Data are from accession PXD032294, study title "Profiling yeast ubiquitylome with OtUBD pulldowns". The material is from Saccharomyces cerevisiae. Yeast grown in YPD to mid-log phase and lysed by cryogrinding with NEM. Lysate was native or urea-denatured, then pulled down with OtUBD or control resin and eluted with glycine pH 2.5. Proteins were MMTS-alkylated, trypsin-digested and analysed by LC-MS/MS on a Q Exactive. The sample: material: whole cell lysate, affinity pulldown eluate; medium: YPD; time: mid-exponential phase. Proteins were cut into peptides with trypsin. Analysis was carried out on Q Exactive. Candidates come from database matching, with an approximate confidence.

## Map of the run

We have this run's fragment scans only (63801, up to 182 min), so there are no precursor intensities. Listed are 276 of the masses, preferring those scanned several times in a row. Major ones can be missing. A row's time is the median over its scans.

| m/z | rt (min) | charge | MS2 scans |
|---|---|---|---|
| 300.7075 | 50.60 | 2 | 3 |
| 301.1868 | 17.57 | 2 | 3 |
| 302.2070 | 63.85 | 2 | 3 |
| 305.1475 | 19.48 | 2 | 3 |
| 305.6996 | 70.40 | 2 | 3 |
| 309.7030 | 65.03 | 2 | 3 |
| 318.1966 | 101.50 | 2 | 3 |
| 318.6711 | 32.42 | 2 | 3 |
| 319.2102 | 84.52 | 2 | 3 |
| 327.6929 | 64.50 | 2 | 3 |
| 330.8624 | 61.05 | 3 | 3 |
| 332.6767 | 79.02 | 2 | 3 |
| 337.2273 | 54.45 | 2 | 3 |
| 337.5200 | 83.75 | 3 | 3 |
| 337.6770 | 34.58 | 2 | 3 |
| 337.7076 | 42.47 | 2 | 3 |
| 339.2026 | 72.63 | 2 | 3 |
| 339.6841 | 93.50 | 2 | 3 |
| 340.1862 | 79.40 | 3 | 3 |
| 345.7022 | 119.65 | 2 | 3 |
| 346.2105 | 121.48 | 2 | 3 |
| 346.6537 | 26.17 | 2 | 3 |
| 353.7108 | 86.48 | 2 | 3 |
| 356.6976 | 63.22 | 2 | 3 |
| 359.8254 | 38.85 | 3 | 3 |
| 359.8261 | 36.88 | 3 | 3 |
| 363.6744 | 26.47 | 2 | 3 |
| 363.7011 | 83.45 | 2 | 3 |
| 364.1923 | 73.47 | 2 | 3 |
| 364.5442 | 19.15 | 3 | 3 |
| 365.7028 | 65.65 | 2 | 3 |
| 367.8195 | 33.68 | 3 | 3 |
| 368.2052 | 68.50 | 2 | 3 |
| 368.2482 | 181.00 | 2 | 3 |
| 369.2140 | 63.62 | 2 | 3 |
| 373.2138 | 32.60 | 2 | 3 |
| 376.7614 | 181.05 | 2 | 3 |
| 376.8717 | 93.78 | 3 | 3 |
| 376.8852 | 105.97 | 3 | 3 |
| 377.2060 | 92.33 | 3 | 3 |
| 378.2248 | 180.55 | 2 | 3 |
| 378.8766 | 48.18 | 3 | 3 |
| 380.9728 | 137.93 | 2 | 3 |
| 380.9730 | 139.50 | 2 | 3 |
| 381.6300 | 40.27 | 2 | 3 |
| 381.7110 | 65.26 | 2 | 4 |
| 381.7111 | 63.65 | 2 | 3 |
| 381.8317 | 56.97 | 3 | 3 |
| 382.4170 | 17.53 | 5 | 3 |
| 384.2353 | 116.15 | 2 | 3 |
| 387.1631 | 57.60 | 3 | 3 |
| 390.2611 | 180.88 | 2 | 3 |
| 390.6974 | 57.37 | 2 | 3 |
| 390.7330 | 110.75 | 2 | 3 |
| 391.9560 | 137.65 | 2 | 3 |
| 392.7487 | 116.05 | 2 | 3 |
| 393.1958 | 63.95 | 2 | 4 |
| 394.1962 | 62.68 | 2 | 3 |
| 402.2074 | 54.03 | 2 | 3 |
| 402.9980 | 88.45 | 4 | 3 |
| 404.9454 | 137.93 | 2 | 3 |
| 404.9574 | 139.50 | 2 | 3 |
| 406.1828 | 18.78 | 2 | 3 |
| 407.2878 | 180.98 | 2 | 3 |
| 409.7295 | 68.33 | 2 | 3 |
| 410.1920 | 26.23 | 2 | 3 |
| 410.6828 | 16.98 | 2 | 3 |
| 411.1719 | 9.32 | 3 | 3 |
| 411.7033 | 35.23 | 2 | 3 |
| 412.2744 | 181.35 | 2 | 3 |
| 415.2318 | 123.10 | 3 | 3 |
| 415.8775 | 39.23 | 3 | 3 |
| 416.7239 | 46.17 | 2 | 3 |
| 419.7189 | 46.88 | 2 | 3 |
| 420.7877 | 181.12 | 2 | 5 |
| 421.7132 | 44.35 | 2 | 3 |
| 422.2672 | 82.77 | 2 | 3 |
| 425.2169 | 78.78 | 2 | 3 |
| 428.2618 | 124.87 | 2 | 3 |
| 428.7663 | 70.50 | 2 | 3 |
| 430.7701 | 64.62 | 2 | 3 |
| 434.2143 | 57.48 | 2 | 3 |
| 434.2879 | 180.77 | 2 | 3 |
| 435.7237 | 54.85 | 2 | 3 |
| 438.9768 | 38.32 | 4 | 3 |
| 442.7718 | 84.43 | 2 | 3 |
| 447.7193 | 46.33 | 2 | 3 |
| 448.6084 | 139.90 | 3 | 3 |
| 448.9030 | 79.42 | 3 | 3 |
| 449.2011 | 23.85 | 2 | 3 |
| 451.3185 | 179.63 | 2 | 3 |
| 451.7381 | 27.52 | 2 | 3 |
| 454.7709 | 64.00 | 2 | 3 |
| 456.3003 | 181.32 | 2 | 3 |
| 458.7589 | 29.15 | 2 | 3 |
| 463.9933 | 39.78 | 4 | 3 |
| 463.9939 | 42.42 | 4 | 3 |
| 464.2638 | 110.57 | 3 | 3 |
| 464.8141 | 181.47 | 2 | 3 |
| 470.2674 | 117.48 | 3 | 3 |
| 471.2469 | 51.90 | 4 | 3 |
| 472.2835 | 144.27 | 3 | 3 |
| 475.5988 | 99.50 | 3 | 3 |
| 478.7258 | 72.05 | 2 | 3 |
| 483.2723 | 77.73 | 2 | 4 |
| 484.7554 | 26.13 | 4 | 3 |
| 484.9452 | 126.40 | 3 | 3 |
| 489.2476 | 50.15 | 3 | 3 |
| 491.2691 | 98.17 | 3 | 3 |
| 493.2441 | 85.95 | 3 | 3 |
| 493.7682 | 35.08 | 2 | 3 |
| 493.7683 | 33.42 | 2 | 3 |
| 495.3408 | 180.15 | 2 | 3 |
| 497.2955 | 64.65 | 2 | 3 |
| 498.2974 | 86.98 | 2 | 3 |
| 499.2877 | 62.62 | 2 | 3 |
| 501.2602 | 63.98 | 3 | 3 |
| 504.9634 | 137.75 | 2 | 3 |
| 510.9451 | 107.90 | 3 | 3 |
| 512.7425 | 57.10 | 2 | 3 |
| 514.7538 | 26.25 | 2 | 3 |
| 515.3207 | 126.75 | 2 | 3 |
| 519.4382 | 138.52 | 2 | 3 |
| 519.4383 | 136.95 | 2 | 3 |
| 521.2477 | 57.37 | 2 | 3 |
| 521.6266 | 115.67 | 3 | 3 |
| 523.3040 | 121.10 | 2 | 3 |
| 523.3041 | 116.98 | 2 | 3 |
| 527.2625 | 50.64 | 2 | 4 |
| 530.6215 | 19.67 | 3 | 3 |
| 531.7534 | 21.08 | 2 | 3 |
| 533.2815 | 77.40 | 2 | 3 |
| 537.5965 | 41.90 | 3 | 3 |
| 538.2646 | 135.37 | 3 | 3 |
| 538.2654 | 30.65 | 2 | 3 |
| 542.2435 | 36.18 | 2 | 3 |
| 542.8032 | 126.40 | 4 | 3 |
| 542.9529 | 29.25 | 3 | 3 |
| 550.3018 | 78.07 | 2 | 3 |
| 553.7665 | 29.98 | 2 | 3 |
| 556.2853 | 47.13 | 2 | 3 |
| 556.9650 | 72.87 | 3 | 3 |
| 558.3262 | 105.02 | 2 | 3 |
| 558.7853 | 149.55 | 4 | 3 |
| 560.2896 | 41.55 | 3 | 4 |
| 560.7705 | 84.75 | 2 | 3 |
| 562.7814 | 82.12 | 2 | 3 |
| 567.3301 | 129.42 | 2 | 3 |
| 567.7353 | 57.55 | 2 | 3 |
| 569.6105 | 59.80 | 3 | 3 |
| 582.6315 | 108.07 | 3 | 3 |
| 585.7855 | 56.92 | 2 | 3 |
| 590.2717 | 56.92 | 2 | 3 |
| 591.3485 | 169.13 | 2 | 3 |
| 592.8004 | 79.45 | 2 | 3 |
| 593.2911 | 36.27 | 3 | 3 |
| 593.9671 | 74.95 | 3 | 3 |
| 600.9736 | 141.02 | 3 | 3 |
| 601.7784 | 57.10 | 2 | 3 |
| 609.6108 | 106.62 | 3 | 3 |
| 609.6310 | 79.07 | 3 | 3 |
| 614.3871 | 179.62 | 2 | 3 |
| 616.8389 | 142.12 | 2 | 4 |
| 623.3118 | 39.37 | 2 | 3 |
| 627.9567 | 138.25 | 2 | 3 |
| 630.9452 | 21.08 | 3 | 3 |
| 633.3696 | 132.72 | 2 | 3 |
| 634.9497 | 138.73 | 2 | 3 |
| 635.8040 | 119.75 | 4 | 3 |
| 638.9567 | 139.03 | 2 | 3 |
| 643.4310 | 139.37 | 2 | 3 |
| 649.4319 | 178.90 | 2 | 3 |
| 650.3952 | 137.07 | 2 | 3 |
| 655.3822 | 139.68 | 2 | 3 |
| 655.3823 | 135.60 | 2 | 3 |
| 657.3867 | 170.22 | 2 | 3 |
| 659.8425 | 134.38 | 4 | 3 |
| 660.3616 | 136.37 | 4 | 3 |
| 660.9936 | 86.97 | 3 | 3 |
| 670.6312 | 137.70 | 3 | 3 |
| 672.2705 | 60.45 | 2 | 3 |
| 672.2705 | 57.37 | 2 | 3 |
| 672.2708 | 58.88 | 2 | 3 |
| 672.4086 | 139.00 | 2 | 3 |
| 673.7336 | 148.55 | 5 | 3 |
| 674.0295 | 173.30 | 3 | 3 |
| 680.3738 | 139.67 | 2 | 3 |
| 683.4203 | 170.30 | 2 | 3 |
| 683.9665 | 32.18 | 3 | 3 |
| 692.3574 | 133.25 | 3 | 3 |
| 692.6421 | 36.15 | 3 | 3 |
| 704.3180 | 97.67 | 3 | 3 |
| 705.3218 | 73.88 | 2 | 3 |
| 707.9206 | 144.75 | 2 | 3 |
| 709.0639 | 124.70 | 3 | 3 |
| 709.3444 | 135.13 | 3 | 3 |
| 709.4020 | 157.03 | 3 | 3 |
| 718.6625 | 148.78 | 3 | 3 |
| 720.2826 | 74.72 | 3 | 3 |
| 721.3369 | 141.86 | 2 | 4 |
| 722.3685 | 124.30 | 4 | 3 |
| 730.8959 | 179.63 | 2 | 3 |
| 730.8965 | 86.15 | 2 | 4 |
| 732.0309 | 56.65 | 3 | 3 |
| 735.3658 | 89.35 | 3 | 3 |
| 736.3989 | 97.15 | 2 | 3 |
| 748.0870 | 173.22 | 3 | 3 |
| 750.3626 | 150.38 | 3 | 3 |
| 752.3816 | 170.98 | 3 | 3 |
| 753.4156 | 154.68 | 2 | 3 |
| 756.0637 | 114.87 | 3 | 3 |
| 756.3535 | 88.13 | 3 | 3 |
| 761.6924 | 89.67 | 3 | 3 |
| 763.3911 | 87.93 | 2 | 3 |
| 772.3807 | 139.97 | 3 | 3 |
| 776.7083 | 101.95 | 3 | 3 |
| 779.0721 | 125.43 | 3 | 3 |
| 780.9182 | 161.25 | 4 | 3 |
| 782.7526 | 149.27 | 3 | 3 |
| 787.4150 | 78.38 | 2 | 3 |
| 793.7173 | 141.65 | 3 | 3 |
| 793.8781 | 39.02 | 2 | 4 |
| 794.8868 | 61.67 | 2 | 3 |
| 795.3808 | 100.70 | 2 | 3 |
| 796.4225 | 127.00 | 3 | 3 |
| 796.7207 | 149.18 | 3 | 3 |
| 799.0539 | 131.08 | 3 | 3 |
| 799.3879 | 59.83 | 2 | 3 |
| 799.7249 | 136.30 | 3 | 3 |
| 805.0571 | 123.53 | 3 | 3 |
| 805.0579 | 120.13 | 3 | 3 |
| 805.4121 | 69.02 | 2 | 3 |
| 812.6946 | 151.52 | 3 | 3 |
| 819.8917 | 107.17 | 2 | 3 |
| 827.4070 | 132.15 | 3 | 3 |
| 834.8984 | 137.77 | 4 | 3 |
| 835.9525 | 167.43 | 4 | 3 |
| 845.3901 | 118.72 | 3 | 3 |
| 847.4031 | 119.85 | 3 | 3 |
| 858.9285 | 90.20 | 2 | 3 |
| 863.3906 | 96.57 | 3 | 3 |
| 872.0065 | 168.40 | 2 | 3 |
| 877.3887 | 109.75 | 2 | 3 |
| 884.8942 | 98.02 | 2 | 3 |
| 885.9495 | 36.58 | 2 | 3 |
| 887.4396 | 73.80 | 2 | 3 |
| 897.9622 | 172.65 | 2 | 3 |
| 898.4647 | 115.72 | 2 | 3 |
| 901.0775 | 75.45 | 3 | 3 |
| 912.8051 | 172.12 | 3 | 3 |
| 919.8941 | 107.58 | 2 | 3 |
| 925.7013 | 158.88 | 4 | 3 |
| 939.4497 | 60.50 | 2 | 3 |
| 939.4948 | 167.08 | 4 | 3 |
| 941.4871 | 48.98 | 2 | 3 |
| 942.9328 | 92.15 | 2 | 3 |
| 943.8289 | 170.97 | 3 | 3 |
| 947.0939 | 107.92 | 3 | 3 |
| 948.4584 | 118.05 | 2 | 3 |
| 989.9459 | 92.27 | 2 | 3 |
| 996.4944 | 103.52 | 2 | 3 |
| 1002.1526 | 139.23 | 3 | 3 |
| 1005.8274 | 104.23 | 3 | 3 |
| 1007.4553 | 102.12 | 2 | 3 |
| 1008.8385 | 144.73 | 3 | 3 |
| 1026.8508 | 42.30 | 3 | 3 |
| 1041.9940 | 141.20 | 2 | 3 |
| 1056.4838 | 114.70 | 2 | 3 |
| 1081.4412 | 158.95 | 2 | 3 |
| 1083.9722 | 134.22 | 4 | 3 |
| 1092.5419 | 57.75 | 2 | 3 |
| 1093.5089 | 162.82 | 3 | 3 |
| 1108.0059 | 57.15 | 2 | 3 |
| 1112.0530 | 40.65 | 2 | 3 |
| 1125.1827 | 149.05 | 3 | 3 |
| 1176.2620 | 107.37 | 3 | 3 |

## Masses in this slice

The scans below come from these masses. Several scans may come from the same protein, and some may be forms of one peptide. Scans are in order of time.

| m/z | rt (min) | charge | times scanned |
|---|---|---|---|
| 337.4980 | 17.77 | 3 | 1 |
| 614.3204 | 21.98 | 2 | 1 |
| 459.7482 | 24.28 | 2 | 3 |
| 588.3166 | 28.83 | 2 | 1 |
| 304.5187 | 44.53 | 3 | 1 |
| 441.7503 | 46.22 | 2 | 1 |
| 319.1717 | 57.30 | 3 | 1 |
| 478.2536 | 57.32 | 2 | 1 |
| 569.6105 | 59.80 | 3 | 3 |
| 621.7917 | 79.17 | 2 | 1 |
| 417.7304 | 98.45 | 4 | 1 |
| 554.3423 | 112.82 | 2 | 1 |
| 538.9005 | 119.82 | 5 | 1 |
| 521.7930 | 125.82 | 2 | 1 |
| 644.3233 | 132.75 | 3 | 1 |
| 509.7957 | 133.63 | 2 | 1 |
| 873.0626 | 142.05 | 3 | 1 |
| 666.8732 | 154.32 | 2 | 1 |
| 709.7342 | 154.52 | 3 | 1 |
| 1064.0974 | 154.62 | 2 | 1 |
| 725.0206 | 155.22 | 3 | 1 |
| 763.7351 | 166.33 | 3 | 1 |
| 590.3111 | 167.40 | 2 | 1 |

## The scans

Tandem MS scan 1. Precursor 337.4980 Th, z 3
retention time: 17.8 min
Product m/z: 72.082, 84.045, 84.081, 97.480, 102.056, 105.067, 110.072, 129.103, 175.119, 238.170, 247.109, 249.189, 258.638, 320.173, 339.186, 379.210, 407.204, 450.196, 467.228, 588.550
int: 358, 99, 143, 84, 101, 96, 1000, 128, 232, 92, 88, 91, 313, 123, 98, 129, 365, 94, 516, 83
First choice: RYSHEYR
Confidence: 0.90
Also possible: none found
Protein: Nuclear cap-binding protein complex subunit 1 (STO1, P34160) (or a close relative)
Marked peaks:
- 175.119: y1
- 467.228: y3
- 320.173: b2
- 407.204: b3
- 450.196: y3-NH3
- 379.210: a3
- 84.045: Imm-E-H2O
- 102.056: Imm-E
- 110.072: Imm-H

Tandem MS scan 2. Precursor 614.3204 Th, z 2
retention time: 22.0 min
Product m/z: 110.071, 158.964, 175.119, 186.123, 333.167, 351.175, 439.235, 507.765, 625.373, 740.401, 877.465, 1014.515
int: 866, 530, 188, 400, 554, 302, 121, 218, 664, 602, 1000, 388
First choice: NVHHDHVLTR
Confidence: 0.99
Also possible: none found
Protein: Sterol esterase 1 (YEH1, Q07804)
Marked peaks:
- 175.119: y1
- 625.373: y5
- 740.401: y6
- 877.465: y7
- 439.235: y7 2+
- 1014.515: y8
- 507.765: y8 2+
- 351.175: b3
- 333.167: b3-H2O
- 186.123: a2
- 110.071: Imm-H

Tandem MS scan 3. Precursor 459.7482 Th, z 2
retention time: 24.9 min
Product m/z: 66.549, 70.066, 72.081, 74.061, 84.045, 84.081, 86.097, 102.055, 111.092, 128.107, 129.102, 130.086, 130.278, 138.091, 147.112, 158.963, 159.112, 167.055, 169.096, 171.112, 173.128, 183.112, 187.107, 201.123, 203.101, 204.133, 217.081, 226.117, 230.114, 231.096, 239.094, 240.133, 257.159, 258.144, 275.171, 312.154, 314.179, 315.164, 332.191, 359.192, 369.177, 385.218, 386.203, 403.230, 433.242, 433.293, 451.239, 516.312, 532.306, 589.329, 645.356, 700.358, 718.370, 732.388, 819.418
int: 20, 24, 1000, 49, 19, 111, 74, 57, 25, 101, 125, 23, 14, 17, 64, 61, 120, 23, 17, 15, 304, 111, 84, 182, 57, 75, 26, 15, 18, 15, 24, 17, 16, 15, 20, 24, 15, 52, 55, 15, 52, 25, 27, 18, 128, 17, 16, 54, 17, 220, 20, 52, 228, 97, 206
First choice: VTEGVTQGK
Confidence: 0.99
Also possible: none found
Protein: Sterol esterase 1 (YEH1, Q07804)
Marked peaks:
- 147.112: y1
- 204.133: y2
- 332.191: y3
- 433.242: y4
- 532.306: y5
- 589.329: y6
- 718.370: y7
- 819.418: y8
- 201.123: b2
- 129.102: y1-H2O
- 130.086: y1-NH3
- 187.107: y2-NH3
- 314.179: y3-H2O
- 315.164: y3-NH3
- 258.144: y5-NH3 2+
- 700.358: y7-H2O
- 183.112: b2-H2O
- 312.154: b3-H2O
- 369.177: b4-H2O
- 173.128: a2
- 203.101: int TE-CO
- 230.114: int TQ
- 231.096: int TE
- 386.203: int GVTQ
- 72.081: Imm-V
- 74.061: Imm-T
- 84.045: Imm-E-H2O
- 84.081: Imm-K-NH3
- 102.055: Imm-E

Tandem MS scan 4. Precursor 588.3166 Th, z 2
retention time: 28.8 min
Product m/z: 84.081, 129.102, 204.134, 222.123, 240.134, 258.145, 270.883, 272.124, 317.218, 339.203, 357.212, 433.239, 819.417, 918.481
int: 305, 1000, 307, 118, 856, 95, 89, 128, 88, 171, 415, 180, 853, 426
Compared with scan 3, the neutral mass is about 257.14 Da heavier. Shared peaks include that scan's y2, y4 and y8.
First choice: EKVTEGVTQGK
Confidence: 0.90
Also possible: none found
Protein: Sterol esterase 1 (YEH1, Q07804)
Marked peaks:
- 204.134: y2
- 433.239: y4
- 819.417: y8
- 918.481: y9
- 258.145: b2
- 357.212: b3
- 129.102: y1-H2O
- 240.134: b2-H2O
- 339.203: b3-H2O
- 84.081: Imm-K-NH3

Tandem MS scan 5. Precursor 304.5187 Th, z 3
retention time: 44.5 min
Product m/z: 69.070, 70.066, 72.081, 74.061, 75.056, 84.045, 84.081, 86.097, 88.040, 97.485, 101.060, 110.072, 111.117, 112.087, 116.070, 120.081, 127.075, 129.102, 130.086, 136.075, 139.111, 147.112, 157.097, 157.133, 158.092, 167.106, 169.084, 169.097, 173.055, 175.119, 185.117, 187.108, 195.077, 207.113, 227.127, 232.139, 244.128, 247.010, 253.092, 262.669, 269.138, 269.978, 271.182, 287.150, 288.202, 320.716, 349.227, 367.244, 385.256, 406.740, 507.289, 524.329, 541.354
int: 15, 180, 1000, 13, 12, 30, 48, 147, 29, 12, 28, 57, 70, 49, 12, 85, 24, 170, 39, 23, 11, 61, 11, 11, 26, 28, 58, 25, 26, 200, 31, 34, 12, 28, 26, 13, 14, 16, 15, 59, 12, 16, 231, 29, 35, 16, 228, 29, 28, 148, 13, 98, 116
First choice: VN[+0.9840]GVPLRR
Confidence: 0.99
Also possible: none found
Protein: Large ribosomal subunit protein eL6A (RPL6A, Q02326) (or a close relative)
Marked peaks:
- 175.119: y1
- 541.354: y4
- 271.182: y4 2+
- 320.716: y5 2+
- 349.227: y6 2+
- 406.740: y7 2+
- 158.092: y1-NH3
- 524.329: y4-NH3
- 262.669: y4-NH3 2+
- 187.108: a2
- 244.128: a3
- 129.102: int GV-CO
- 157.097: int GV
- 173.055: int N[+0.9840]G
- 367.244: int PLR
- 70.066: Imm-P
- 72.081: Imm-V
- 86.097: Imm-L/I
- 112.087: Imm-R-NH3

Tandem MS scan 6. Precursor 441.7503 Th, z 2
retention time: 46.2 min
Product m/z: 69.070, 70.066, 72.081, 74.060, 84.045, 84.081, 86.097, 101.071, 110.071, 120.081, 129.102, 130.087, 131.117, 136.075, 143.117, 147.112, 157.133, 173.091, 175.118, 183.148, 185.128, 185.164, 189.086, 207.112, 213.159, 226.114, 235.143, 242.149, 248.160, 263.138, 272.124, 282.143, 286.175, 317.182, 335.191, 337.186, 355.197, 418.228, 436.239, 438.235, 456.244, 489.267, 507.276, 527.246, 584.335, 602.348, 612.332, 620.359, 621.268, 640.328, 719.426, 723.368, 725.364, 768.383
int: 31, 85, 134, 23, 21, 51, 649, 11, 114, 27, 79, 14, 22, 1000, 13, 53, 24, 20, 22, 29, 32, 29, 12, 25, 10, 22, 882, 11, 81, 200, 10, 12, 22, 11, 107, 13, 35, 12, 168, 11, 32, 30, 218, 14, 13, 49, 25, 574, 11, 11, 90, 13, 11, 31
First choice: YVIATSTK
Confidence: 0.99
Also possible: none found
Protein: Large ribosomal subunit protein eL6A (RPL6A, Q02326) (or a close relative)
Marked peaks:
- 147.112: y1
- 248.160: y2
- 335.191: y3
- 436.239: y4
- 507.276: y5
- 620.359: y6
- 719.426: y7
- 263.138: b2
- 129.102: y1-H2O
- 130.087: y1-NH3
- 317.182: y3-H2O
- 418.228: y4-H2O
- 489.267: y5-H2O
- 602.348: y6-H2O
- 235.143: a2
- 157.133: int IA-CO
- 173.091: int AT
- 185.128: int IA
- 185.164: int VI-CO
- 189.086: int TS
- 213.159: int VI
- 286.175: int IAT
- 72.081: Imm-V
- 74.060: Imm-T
- 84.081: Imm-K-NH3
- 86.097: Imm-L/I
- 136.075: Imm-Y

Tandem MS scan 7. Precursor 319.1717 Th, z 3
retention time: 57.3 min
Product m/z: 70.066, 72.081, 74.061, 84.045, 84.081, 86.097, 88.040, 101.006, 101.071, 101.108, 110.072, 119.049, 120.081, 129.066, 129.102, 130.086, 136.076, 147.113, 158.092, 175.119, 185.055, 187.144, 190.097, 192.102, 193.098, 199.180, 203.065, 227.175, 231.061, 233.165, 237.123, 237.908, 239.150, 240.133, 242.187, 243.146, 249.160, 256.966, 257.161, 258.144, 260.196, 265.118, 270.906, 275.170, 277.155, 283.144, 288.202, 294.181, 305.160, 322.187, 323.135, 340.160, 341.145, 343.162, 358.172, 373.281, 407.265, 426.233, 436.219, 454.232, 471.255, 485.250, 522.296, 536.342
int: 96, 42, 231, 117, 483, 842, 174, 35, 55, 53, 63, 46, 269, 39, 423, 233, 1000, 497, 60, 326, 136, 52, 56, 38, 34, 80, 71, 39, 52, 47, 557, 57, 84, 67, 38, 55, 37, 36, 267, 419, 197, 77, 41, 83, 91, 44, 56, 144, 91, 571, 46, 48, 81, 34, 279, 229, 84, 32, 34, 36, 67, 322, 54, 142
First choice: KNDLYFR
Confidence: 0.99
Also possible: none found
Protein: Nuclear cap-binding protein complex subunit 1 (STO1, P34160)
Marked peaks:
- 175.119: y1
- 322.187: y2
- 485.250: y3
- 243.146: b2
- 358.172: b3
- 471.255: b4
- 158.092: y1-NH3
- 305.160: y2-NH3
- 340.160: b3-H2O
- 341.145: b3-NH3
- 454.232: b4-NH3
- 101.108: a1
- 249.160: int LY-CO
- 277.155: int LY
- 343.162: int NDL
- 84.081: Imm-K-NH3
- 86.097: Imm-L/I
- 88.040: Imm-D
- 120.081: Imm-F
- 136.076: Imm-Y

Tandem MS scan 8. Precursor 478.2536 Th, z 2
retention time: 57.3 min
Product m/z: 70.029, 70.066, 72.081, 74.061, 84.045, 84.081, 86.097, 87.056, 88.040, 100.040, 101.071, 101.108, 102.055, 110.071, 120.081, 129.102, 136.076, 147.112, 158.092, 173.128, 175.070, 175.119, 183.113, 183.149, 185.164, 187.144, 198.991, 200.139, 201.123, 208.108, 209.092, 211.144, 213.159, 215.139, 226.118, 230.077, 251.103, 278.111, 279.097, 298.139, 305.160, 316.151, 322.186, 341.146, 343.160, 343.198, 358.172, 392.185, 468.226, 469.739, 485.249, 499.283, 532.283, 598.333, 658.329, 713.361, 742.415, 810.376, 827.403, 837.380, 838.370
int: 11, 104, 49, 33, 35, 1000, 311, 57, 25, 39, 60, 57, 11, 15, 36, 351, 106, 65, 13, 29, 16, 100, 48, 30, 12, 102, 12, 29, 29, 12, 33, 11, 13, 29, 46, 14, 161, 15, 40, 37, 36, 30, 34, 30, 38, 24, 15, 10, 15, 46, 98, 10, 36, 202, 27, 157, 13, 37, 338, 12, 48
Same neutral mass as scan 7, at another charge and at about the same time. Shared peaks include scan 7's b3, y1, y2 and y3.
First choice: KNDLYFR
Confidence: 0.99
Also possible: none found
Protein: Nuclear cap-binding protein complex subunit 1 (STO1, P34160)
Marked peaks:
- 175.119: y1
- 322.186: y2
- 485.249: y3
- 598.333: y4
- 713.361: y5
- 827.403: y6
- 358.172: b3
- 158.092: y1-NH3
- 305.160: y2-NH3
- 468.226: y3-NH3
- 810.376: y6-NH3
- 226.118: b2-NH3
- 341.146: b3-NH3
- 101.108: a1
- 469.739: parent-NH3 2+
- 343.160: int NDL
- 84.081: Imm-K-NH3
- 86.097: Imm-L/I
- 87.056: Imm-N
- 88.040: Imm-D
- 120.081: Imm-F
- 136.076: Imm-Y

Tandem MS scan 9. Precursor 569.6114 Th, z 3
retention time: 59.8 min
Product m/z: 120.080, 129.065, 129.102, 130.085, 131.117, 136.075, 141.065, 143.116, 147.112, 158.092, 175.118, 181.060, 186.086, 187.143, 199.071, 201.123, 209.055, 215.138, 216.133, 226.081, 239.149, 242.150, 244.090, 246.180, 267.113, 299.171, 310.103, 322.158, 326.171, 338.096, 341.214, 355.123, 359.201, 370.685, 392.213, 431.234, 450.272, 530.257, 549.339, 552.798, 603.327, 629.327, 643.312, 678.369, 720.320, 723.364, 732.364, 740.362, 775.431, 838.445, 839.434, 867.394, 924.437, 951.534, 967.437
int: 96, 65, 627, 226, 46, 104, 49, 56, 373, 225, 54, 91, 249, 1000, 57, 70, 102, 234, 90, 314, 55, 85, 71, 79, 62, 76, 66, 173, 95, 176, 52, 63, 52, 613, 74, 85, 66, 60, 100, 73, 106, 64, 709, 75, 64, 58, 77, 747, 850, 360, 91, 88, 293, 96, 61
First choice: ENEETNSKPEVGFVK
Confidence: 0.99
Also possible: none found
Protein: Nucleoporin NUP133 (NUP133, P36161)
Marked peaks:
- 147.112: y1
- 246.180: y2
- 450.272: y4
- 549.339: y5
- 678.369: y6
- 775.431: y7
- 552.798: y10 2+
- 603.327: y11 2+
- 732.364: y13 2+
- 244.090: b2
- 129.102: y1-H2O
- 130.085: y1-NH3
- 723.364: y13-H2O 2+
- 226.081: b2-H2O
- 355.123: b3-H2O
- 326.171: int PEV
- 530.257: int PEVGF
- 629.327: int PEVGFV
- 120.080: Imm-F

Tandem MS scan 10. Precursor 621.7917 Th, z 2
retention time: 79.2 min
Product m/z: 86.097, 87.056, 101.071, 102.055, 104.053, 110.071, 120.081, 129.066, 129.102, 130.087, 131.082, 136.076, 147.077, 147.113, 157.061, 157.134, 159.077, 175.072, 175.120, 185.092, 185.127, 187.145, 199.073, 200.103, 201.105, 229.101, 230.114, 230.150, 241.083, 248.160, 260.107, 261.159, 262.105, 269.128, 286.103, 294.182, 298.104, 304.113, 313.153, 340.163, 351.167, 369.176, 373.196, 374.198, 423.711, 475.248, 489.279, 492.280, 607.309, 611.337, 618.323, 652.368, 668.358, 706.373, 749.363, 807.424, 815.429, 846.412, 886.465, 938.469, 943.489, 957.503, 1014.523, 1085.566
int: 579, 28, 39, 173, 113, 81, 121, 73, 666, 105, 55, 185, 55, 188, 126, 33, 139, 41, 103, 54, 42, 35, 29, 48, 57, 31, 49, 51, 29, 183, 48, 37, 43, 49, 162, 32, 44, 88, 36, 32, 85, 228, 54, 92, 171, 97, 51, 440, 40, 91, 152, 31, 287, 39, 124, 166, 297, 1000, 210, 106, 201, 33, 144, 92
First choice: [-17.0265]-QEGVPMENTVR
Confidence: 0.95
Also possible: none found
Protein: Nuclear cap-binding protein complex subunit 1 (STO1, P34160)
Marked peaks:
- 175.120: y1
- 489.279: y4
- 618.323: y5
- 749.363: y6
- 846.412: y7
- 423.711: y7 2+
- 241.083: b2
- 298.104: b3
- 87.056: Imm-N
- 101.071: Imm-Q
- 102.055: Imm-E
- 104.053: Imm-M
Probable second peptide in the scan: SSEMTVDPTFK/2 at m/z 621.29, with y1 147.113, b2 175.072, y2 294.182, b3 304.113, y4 492.280, y5 607.309, y6 706.373, y7 807.424, y8 938.469

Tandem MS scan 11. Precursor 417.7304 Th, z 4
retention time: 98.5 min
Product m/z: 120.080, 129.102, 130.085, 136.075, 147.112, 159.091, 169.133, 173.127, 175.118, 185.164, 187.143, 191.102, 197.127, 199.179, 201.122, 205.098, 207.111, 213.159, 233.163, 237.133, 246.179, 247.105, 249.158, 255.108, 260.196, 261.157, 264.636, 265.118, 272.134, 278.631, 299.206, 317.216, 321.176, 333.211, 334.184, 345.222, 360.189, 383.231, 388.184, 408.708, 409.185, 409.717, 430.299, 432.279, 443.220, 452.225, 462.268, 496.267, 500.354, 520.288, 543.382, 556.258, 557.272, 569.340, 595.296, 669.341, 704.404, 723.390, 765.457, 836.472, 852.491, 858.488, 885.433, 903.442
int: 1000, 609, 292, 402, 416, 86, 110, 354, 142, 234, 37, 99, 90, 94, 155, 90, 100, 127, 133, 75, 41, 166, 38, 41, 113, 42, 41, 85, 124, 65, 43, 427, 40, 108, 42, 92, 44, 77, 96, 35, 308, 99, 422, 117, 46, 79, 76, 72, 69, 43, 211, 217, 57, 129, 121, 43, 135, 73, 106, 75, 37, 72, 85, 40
First choice: DRHFLFSPVHVSVK
Confidence: 0.99
Also possible: none found
Protein: Sterol esterase 1 (YEH1, Q07804)
Marked peaks:
- 147.112: y1
- 246.179: y2
- 333.211: y3
- 432.279: y4
- 569.340: y5
- 765.457: y7
- 383.231: y7 2+
- 852.491: y8
- 272.134: b2
- 205.098: b3 2+
- 556.258: b4
- 278.631: b4 2+
- 669.341: b5
- 408.708: b6 2+
- 903.442: b7
- 452.225: b7 2+
- 129.102: y1-H2O
- 130.085: y1-NH3
- 255.108: b2-NH3
- 885.433: b7-H2O
- 443.220: b7-H2O 2+
- 334.184: int PVH
- 520.288: int PVHVS
- 120.080: Imm-F

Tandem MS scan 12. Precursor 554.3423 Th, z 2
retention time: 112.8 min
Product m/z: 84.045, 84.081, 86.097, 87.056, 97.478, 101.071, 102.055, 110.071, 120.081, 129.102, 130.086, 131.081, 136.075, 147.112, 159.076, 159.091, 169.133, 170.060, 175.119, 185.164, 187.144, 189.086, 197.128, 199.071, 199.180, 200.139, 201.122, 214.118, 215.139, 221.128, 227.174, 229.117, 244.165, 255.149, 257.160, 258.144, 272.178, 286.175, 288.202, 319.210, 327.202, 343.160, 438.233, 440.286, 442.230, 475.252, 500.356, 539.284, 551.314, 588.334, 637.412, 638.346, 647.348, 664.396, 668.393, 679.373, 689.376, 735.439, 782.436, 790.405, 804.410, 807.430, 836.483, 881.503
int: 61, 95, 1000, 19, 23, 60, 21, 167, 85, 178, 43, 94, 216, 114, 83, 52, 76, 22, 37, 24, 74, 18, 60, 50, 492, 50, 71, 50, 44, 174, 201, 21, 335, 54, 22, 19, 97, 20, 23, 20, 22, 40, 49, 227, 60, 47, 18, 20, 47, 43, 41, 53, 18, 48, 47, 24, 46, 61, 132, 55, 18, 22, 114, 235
First choice: LIVNLDPVPK
Confidence: 0.99
Also possible: none found
Protein: Phosphopantothenate--cysteine ligase CAB2 (CAB2, P40506)
Marked peaks:
- 147.112: y1
- 244.165: y2
- 782.436: y7
- 881.503: y8
- 227.174: b2
- 440.286: b4
- 668.393: b6
- 129.102: y1-H2O
- 130.086: y1-NH3
- 199.180: a2
- 169.133: int PV-CO
- 197.128: int PV
- 201.122: int LD-CO
- 214.118: int VN
- 229.117: int LD
- 327.202: int IVN
- 343.160: int NLD
- 442.230: int VNLD
- 84.081: Imm-K-NH3
- 86.097: Imm-L/I
- 87.056: Imm-N

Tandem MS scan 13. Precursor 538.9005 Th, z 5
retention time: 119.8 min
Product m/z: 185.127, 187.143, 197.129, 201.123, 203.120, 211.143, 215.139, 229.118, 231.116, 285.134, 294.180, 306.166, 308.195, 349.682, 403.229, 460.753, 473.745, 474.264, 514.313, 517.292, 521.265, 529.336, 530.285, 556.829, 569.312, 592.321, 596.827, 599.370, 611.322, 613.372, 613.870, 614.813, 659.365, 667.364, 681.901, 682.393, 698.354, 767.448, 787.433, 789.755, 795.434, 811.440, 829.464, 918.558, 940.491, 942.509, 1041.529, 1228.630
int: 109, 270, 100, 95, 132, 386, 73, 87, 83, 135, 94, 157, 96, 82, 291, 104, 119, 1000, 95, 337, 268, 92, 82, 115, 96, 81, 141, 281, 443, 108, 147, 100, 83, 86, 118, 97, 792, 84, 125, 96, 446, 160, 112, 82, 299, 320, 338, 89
First choice: PPLPVLNRPQIHTSVTEISHAIDR
Confidence: 0.90
Also possible: none found
Protein: Phosphopantothenate--cysteine ligase CAB2 (CAB2, P40506)
Marked peaks:
- 403.229: y3
- 474.264: y4
- 611.322: y5
- 306.166: y5 2+
- 698.354: y6
- 349.682: y6 2+
- 811.440: y7
- 1041.529: y9
- 521.265: y9 2+
- 308.195: b3
- 556.829: b10 2+
- 613.372: b11 2+
- 681.901: b12 2+
- 185.127: int AI
- 197.129: int PV
- 201.123: int VT
- 211.143: int PL
- 229.118: int ID
- 613.870: b11 2+ M+1

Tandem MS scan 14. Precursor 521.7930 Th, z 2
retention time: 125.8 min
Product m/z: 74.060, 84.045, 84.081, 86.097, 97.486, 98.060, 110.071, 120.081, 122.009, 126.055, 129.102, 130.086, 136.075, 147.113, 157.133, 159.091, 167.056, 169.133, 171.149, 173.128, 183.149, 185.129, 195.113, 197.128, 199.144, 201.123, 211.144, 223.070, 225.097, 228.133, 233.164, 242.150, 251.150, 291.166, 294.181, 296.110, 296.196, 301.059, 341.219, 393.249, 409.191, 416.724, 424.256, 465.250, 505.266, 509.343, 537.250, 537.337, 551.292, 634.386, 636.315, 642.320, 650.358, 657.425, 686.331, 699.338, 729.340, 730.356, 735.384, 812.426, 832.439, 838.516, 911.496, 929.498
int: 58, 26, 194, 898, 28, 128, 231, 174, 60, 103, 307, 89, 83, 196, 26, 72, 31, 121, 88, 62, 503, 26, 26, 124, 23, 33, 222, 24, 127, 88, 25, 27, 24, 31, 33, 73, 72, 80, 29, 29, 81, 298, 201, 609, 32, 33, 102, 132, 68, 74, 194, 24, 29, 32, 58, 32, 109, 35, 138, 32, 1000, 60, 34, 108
First choice: IPPVVQLC[+45.9877]K
Confidence: 0.99
Also possible: none found
Protein: Nuclear cap-binding protein complex subunit 1 (STO1, P34160)
Marked peaks:
- 147.113: y1
- 296.110: y2
- 409.191: y3
- 537.250: y4
- 636.315: y5
- 735.384: y6
- 832.439: y7
- 416.724: y7 2+
- 929.498: y8
- 465.250: y8 2+
- 211.144: b2
- 634.386: b6
- 129.102: y1-H2O
- 130.086: y1-NH3
- 183.149: a2
- 169.133: int PV-CO
- 171.149: int VV-CO
- 195.113: int PP
- 197.128: int PV
- 199.144: int VV
- 228.133: int VQ
- 242.150: int QL
- 294.181: int PPV
- 296.196: int PVV
- 341.219: int VQL
- 393.249: int PPVV
- 424.256: int PVVQ
- 537.337: int PVVQL
- 686.331: int PVVQLC[+45.9877]
- 84.045: Imm-Q-NH3
- 84.081: Imm-K-NH3
- 86.097: Imm-L/I

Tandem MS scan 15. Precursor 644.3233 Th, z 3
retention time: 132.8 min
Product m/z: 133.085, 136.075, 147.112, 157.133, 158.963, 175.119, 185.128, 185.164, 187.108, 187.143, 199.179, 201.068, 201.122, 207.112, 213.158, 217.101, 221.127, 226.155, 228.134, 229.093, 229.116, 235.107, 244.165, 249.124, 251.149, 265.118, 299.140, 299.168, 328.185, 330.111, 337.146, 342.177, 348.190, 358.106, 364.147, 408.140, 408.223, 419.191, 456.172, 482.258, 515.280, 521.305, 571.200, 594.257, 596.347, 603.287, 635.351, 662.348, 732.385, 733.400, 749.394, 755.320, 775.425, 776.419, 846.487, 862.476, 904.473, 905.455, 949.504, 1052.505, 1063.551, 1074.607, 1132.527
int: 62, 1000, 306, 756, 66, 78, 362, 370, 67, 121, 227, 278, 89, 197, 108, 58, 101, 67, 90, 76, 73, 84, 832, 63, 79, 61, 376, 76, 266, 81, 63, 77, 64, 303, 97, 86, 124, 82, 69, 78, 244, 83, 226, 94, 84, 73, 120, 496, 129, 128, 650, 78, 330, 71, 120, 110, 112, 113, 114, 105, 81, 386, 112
First choice: AIYYEDINSINNLNFK
Confidence: 0.99
Also possible: none found
Protein: Nucleoporin NUP133 (NUP133, P36161)
Marked peaks:
- 147.112: y1
- 408.223: y3
- 521.305: y4
- 635.351: y5
- 749.394: y6
- 862.476: y7
- 949.504: y8
- 1063.551: y9
- 185.128: b2
- 348.190: b3
- 755.320: b6
- 157.133: a2
- 342.177: int INN
- 408.140: int YED
- 456.172: int YYE
- 571.200: int YYED
- 136.075: Imm-Y

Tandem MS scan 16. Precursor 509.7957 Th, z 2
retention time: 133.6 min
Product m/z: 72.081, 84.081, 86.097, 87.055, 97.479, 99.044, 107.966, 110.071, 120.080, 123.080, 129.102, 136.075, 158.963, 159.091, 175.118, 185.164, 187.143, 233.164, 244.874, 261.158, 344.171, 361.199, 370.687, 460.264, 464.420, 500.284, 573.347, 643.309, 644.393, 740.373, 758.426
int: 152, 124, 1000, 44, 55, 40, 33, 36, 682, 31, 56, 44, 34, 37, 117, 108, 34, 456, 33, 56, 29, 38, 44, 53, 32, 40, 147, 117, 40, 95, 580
First choice: FLNALVWR
Confidence: 0.99
Also possible: none found
Protein: Nucleoporin NUP133 (NUP133, P36161)
Marked peaks:
- 175.118: y1
- 361.199: y2
- 460.264: y3
- 573.347: y4
- 758.426: y6
- 261.158: b2
- 344.171: y2-NH3
- 233.164: a2
- 72.081: Imm-V
- 86.097: Imm-L/I
- 87.055: Imm-N
- 120.080: Imm-F
- 159.091: Imm-W

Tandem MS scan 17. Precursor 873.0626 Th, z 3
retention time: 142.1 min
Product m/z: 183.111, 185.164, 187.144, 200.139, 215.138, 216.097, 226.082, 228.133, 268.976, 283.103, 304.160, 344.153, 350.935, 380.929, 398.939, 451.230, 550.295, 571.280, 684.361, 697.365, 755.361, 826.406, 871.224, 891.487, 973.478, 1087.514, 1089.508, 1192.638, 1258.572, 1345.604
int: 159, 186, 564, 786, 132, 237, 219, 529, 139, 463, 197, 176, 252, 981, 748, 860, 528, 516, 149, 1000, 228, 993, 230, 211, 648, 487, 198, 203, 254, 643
First choice: NLSQQISEENESGNNFEFVFER
Confidence: 0.99
Also possible: none found
Protein: Nuclear cap-binding protein complex subunit 1 (STO1, P34160)
Marked peaks:
- 304.160: y2
- 451.230: y3
- 550.295: y4
- 697.365: y5
- 826.406: y6
- 973.478: y7
- 1087.514: y8
- 1258.572: y10
- 1345.604: y11
- 228.133: b2
- 571.280: b5
- 684.361: b6
- 200.139: a2
- 216.097: int SQ
- 344.153: int SQQ

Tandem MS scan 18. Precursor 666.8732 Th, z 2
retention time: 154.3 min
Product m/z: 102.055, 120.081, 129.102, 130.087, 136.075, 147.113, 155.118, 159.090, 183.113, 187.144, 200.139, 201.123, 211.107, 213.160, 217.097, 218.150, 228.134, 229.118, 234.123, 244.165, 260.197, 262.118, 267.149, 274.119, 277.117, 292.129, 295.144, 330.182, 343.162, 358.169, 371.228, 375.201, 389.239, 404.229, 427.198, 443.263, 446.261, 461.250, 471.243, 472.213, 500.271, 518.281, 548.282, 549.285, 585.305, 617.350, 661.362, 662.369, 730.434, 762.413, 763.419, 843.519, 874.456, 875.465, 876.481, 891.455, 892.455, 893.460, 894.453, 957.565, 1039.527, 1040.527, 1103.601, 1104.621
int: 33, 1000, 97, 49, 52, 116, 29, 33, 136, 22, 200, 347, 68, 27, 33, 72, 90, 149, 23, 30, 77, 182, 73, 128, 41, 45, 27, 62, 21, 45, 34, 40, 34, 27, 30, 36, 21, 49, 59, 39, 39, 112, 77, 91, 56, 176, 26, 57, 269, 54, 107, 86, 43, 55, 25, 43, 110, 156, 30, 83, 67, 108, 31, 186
First choice: EVFNILVEELK
Confidence: 0.99
Also possible: none found
Protein: Nucleoporin NUP133 (NUP133, P36161)
Marked peaks:
- 147.113: y1
- 260.197: y2
- 389.239: y3
- 518.281: y4
- 617.350: y5
- 730.434: y6
- 843.519: y7
- 957.565: y8
- 1104.621: y9
- 229.118: b2
- 129.102: y1-H2O
- 130.087: y1-NH3
- 371.228: y3-H2O
- 500.271: y4-H2O
- 211.107: b2-H2O
- 585.305: b5-H2O
- 102.055: a1
- 201.123: a2
- 200.139: int NI-CO
- 213.160: int LV
- 228.134: int NI
- 234.123: int FN-CO
- 262.118: int FN
- 375.201: int FNI
- 471.243: int LVEE
- 120.081: Imm-F
Probable second peptide in the scan: GSFFETLSGWAK/2 at m/z 665.33, with y2 218.150, b3 292.129, y3 404.229, y4 461.250, y5 548.282, y6 661.362, y7 762.413, y8 891.455

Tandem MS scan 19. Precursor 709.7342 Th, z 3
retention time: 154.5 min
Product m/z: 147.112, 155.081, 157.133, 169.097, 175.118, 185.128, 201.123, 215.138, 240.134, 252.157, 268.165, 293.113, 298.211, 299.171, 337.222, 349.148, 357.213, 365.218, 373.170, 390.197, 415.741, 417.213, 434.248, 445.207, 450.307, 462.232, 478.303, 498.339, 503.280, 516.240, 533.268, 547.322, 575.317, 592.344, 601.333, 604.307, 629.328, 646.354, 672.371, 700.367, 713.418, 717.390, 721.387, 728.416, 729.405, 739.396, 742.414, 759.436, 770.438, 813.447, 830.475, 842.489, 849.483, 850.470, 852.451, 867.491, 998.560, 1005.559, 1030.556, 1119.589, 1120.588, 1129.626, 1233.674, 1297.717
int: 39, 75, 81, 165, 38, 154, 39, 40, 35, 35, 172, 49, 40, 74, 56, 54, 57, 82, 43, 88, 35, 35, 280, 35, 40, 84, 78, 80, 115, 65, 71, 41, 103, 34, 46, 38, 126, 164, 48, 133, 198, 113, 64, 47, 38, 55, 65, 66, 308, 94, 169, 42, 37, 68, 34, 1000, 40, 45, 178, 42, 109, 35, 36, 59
First choice: IANYIALAPAVYPGPLLNEK
Confidence: 0.99
Also possible: none found
Protein: Sterol esterase 1 (YEH1, Q07804)
Marked peaks:
- 147.112: y1
- 390.197: y3
- 503.280: y4
- 713.418: y6
- 357.213: y6 2+
- 770.438: y7
- 867.491: y8
- 434.248: y8 2+
- 1030.556: y9
- 1129.626: y10
- 1297.717: y12
- 185.128: b2
- 299.171: b3
- 462.232: b4
- 575.317: b5
- 646.354: b6
- 759.436: b7
- 830.475: b8
- 998.560: b10
- 373.170: y3-NH3
- 849.483: y8-H2O
- 850.470: y8-NH3
- 445.207: b4-NH3
- 629.328: b6-NH3
- 742.414: b7-NH3
- 813.447: b8-NH3
- 157.133: a2
- 547.322: a5
- 155.081: int PG
- 169.097: int AP
- 240.134: int APA
- 268.165: int PAV
- 298.211: int IAL
- 349.148: int ANY
- 365.218: int PGPL
- 417.213: int VYPG
- 478.303: int PGPLL
- 592.344: int PGPLLN

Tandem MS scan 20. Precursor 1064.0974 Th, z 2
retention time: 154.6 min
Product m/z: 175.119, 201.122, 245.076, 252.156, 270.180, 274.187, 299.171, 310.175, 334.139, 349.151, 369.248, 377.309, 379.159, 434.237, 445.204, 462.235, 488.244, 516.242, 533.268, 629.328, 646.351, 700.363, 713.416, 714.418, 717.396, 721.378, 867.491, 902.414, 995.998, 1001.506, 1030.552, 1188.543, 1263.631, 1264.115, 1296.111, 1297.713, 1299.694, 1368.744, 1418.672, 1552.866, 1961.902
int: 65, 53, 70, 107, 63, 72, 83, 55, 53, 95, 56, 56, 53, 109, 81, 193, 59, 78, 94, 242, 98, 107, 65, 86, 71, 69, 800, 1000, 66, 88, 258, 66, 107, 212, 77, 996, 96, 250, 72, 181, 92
The same neutral mass as scan 19, in a different charge state and at about the same time. Shared peaks include that scan's b3, b4, b6, y6, y8, y9 and y12.
First choice: IANYIALAPAVYPGPLLNEK
Confidence: 0.90
Also possible: none found
Protein: Sterol esterase 1 (YEH1, Q07804)
Marked peaks:
- 713.416: y6
- 867.491: y8
- 1030.552: y9
- 1297.713: y12
- 1368.744: y13
- 1552.866: y15
- 299.171: b3
- 462.235: b4
- 646.351: b6
- 445.204: b4-NH3
- 629.328: b6-NH3
- 434.237: a4
- 349.151: int ANY
- 369.248: int IALA

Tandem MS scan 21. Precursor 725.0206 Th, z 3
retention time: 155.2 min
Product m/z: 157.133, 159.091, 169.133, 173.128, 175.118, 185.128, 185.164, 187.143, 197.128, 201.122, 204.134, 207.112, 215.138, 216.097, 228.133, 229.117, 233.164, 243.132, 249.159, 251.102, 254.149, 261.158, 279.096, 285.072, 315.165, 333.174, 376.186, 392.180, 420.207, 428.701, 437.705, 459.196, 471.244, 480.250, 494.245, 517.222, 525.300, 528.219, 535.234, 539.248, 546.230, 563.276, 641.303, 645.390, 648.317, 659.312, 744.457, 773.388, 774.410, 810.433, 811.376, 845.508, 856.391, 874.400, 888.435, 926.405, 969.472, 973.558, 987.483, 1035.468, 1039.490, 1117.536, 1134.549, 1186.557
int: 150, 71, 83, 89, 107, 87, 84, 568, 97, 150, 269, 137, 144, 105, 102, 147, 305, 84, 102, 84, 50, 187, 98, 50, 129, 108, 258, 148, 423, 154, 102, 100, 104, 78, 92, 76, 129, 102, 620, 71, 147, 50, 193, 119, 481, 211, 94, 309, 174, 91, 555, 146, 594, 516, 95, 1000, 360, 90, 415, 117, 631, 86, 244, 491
First choice: SFSHSINTLFLDYIDSEGK
Confidence: 0.99
Also possible: none found
Protein: Phosphopantothenate--cysteine ligase CAB2 (CAB2, P40506)
Marked peaks:
- 204.134: y2
- 333.174: y3
- 420.207: y4
- 535.234: y5
- 648.317: y6
- 811.376: y7
- 926.405: y8
- 1039.490: y9
- 1186.557: y10
- 459.196: b4
- 546.230: b5
- 659.312: b6
- 874.400: b8
- 437.705: b8 2+
- 987.483: b9
- 494.245: b9 2+
- 1134.549: b10
- 315.165: y3-H2O
- 517.222: y5-H2O
- 528.219: b5-H2O
- 641.303: b6-H2O
- 856.391: b8-H2O
- 428.701: b8-H2O 2+
- 969.472: b9-H2O
- 1117.536: b10-NH3
- 207.112: a2
- 173.128: int SI-CO
- 187.143: int TL-CO
- 197.128: int TL-H2O
- 201.122: int SI
- 215.138: int TL
- 216.097: int NT
- 228.133: int IN
- 229.117: int LD
- 233.164: int LF-CO
- 251.102: int DY-CO
- 261.158: int LF
- 279.096: int DY
- 376.186: int FLD
- 392.180: int LDY
- 539.248: int FLDY

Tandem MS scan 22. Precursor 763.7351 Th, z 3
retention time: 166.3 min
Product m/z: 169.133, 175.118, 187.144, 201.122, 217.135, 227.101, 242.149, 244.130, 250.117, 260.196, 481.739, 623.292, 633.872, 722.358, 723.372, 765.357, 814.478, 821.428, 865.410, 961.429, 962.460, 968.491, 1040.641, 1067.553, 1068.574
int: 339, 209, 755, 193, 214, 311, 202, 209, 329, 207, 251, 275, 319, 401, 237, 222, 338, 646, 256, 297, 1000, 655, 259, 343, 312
First choice: [-17.0265]-QFLNHVVFVLFPSQNQNFK
Confidence: 0.90
Also possible: none found
Protein: Nucleoporin NUP133 (NUP133, P36161)
Marked peaks:
- 865.410: y7
- 962.460: y8
- 481.739: y8 2+
- 623.292: b5
- 722.358: b6
- 821.428: b7
- 968.491: b8
- 1067.553: b9

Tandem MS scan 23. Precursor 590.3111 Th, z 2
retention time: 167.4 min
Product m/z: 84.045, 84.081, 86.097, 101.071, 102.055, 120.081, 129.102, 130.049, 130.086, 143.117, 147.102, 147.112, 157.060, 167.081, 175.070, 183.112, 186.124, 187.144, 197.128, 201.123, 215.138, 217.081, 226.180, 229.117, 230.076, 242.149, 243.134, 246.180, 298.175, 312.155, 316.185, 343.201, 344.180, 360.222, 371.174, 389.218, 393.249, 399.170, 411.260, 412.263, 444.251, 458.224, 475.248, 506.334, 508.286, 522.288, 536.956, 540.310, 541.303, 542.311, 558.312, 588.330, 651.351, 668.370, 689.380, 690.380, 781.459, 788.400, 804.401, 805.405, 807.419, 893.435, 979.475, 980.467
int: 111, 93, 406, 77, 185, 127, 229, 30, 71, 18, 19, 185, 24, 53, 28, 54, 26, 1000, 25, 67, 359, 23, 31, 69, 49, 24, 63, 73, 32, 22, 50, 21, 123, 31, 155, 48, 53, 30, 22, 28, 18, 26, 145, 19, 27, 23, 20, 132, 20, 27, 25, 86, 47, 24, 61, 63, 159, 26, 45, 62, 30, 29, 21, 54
First choice: [-17.0265]-QMGVLQFFVK
Confidence: 0.90
Also possible: none found
Protein: Nucleoporin NUP133 (NUP133, P36161)
Marked peaks:
- 147.112: y1
- 246.180: y2
- 393.249: y3
- 540.310: y4
- 668.370: y5
- 781.459: y6
- 399.170: b4
- 129.102: y1-H2O
- 130.086: y1-NH3
- 651.351: y5-NH3
- 84.045: a1
- 371.174: a4
- 389.218: int LQF
- 84.081: Imm-K-NH3
- 86.097: Imm-L/I
- 101.071: Imm-Q
- 120.081: Imm-F

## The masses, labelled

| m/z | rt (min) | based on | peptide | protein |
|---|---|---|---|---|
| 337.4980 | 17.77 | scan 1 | RYSHEYR | STO1 (or a close relative) |
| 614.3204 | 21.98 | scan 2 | NVHHDHVLTR | YEH1 |
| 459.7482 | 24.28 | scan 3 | VTEGVTQGK | YEH1 |
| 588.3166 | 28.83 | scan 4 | EKVTEGVTQGK | YEH1 |
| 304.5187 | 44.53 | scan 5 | VN[+0.9840]GVPLRR | RPL6A (or a close relative) |
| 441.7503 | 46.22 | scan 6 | YVIATSTK | RPL6A (or a close relative) |
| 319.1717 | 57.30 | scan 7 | KNDLYFR | STO1 |
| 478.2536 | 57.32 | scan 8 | KNDLYFR | STO1 |
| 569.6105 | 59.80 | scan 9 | ENEETNSKPEVGFVK | NUP133 |
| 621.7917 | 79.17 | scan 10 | [-17.0265]-QEGVPMENTVR | STO1 |
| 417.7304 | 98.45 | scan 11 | DRHFLFSPVHVSVK | YEH1 |
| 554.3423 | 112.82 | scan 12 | LIVNLDPVPK | CAB2 |
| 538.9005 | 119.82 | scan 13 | PPLPVLNRPQIHTSVTEISHAIDR | CAB2 |
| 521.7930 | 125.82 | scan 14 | IPPVVQLC[+45.9877]K | STO1 |
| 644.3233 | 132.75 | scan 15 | AIYYEDINSINNLNFK | NUP133 |
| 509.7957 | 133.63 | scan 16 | FLNALVWR | NUP133 |
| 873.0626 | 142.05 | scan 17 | NLSQQISEENESGNNFEFVFER | STO1 |
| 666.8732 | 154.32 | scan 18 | EVFNILVEELK | NUP133 |
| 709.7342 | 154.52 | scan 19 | IANYIALAPAVYPGPLLNEK | YEH1 |
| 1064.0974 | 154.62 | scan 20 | IANYIALAPAVYPGPLLNEK | YEH1 |
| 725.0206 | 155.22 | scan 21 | SFSHSINTLFLDYIDSEGK | CAB2 |
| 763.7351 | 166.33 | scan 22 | [-17.0265]-QFLNHVVFVLFPSQNQNFK | NUP133 |
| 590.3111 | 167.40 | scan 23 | [-17.0265]-QMGVLQFFVK | NUP133 |

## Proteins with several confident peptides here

- Scans 1, 7, 8, 10, 14 and 17: 5 peptides of Nuclear cap-binding protein complex subunit 1 (STO1, P34160). These scans cover residues 29-37, 578-595, 743-764 and 822-828 of its 861 residues. 1 of the peptides could also come from a close relative.
- Scans 2, 3, 4, 11, 19 and 20: 5 peptides of Sterol esterase 1 (YEH1, Q07804). These scans cover residues 58-67, 127-137, 347-366 and 429-442 of its 573 residues.
- Scans 5 and 6: 2 peptides of Large ribosomal subunit protein eL6A (RPL6A, Q02326). These scans cover residues 71-78 and 83-90 of its 176 residues. Each could also come from a close relative.
- Scans 9, 15, 16, 18, 22 and 23: 6 peptides of Nucleoporin NUP133 (NUP133, P36161). These scans cover residues 172-187, 471-495, 648-666, 982-992 and 1036-1043 of its 1157 residues.
- Scans 12, 13 and 21: 3 peptides of Phosphopantothenate--cysteine ligase CAB2 (CAB2, P40506). These scans cover residues 2-25, 133-151 and 253-262 of its 365 residues.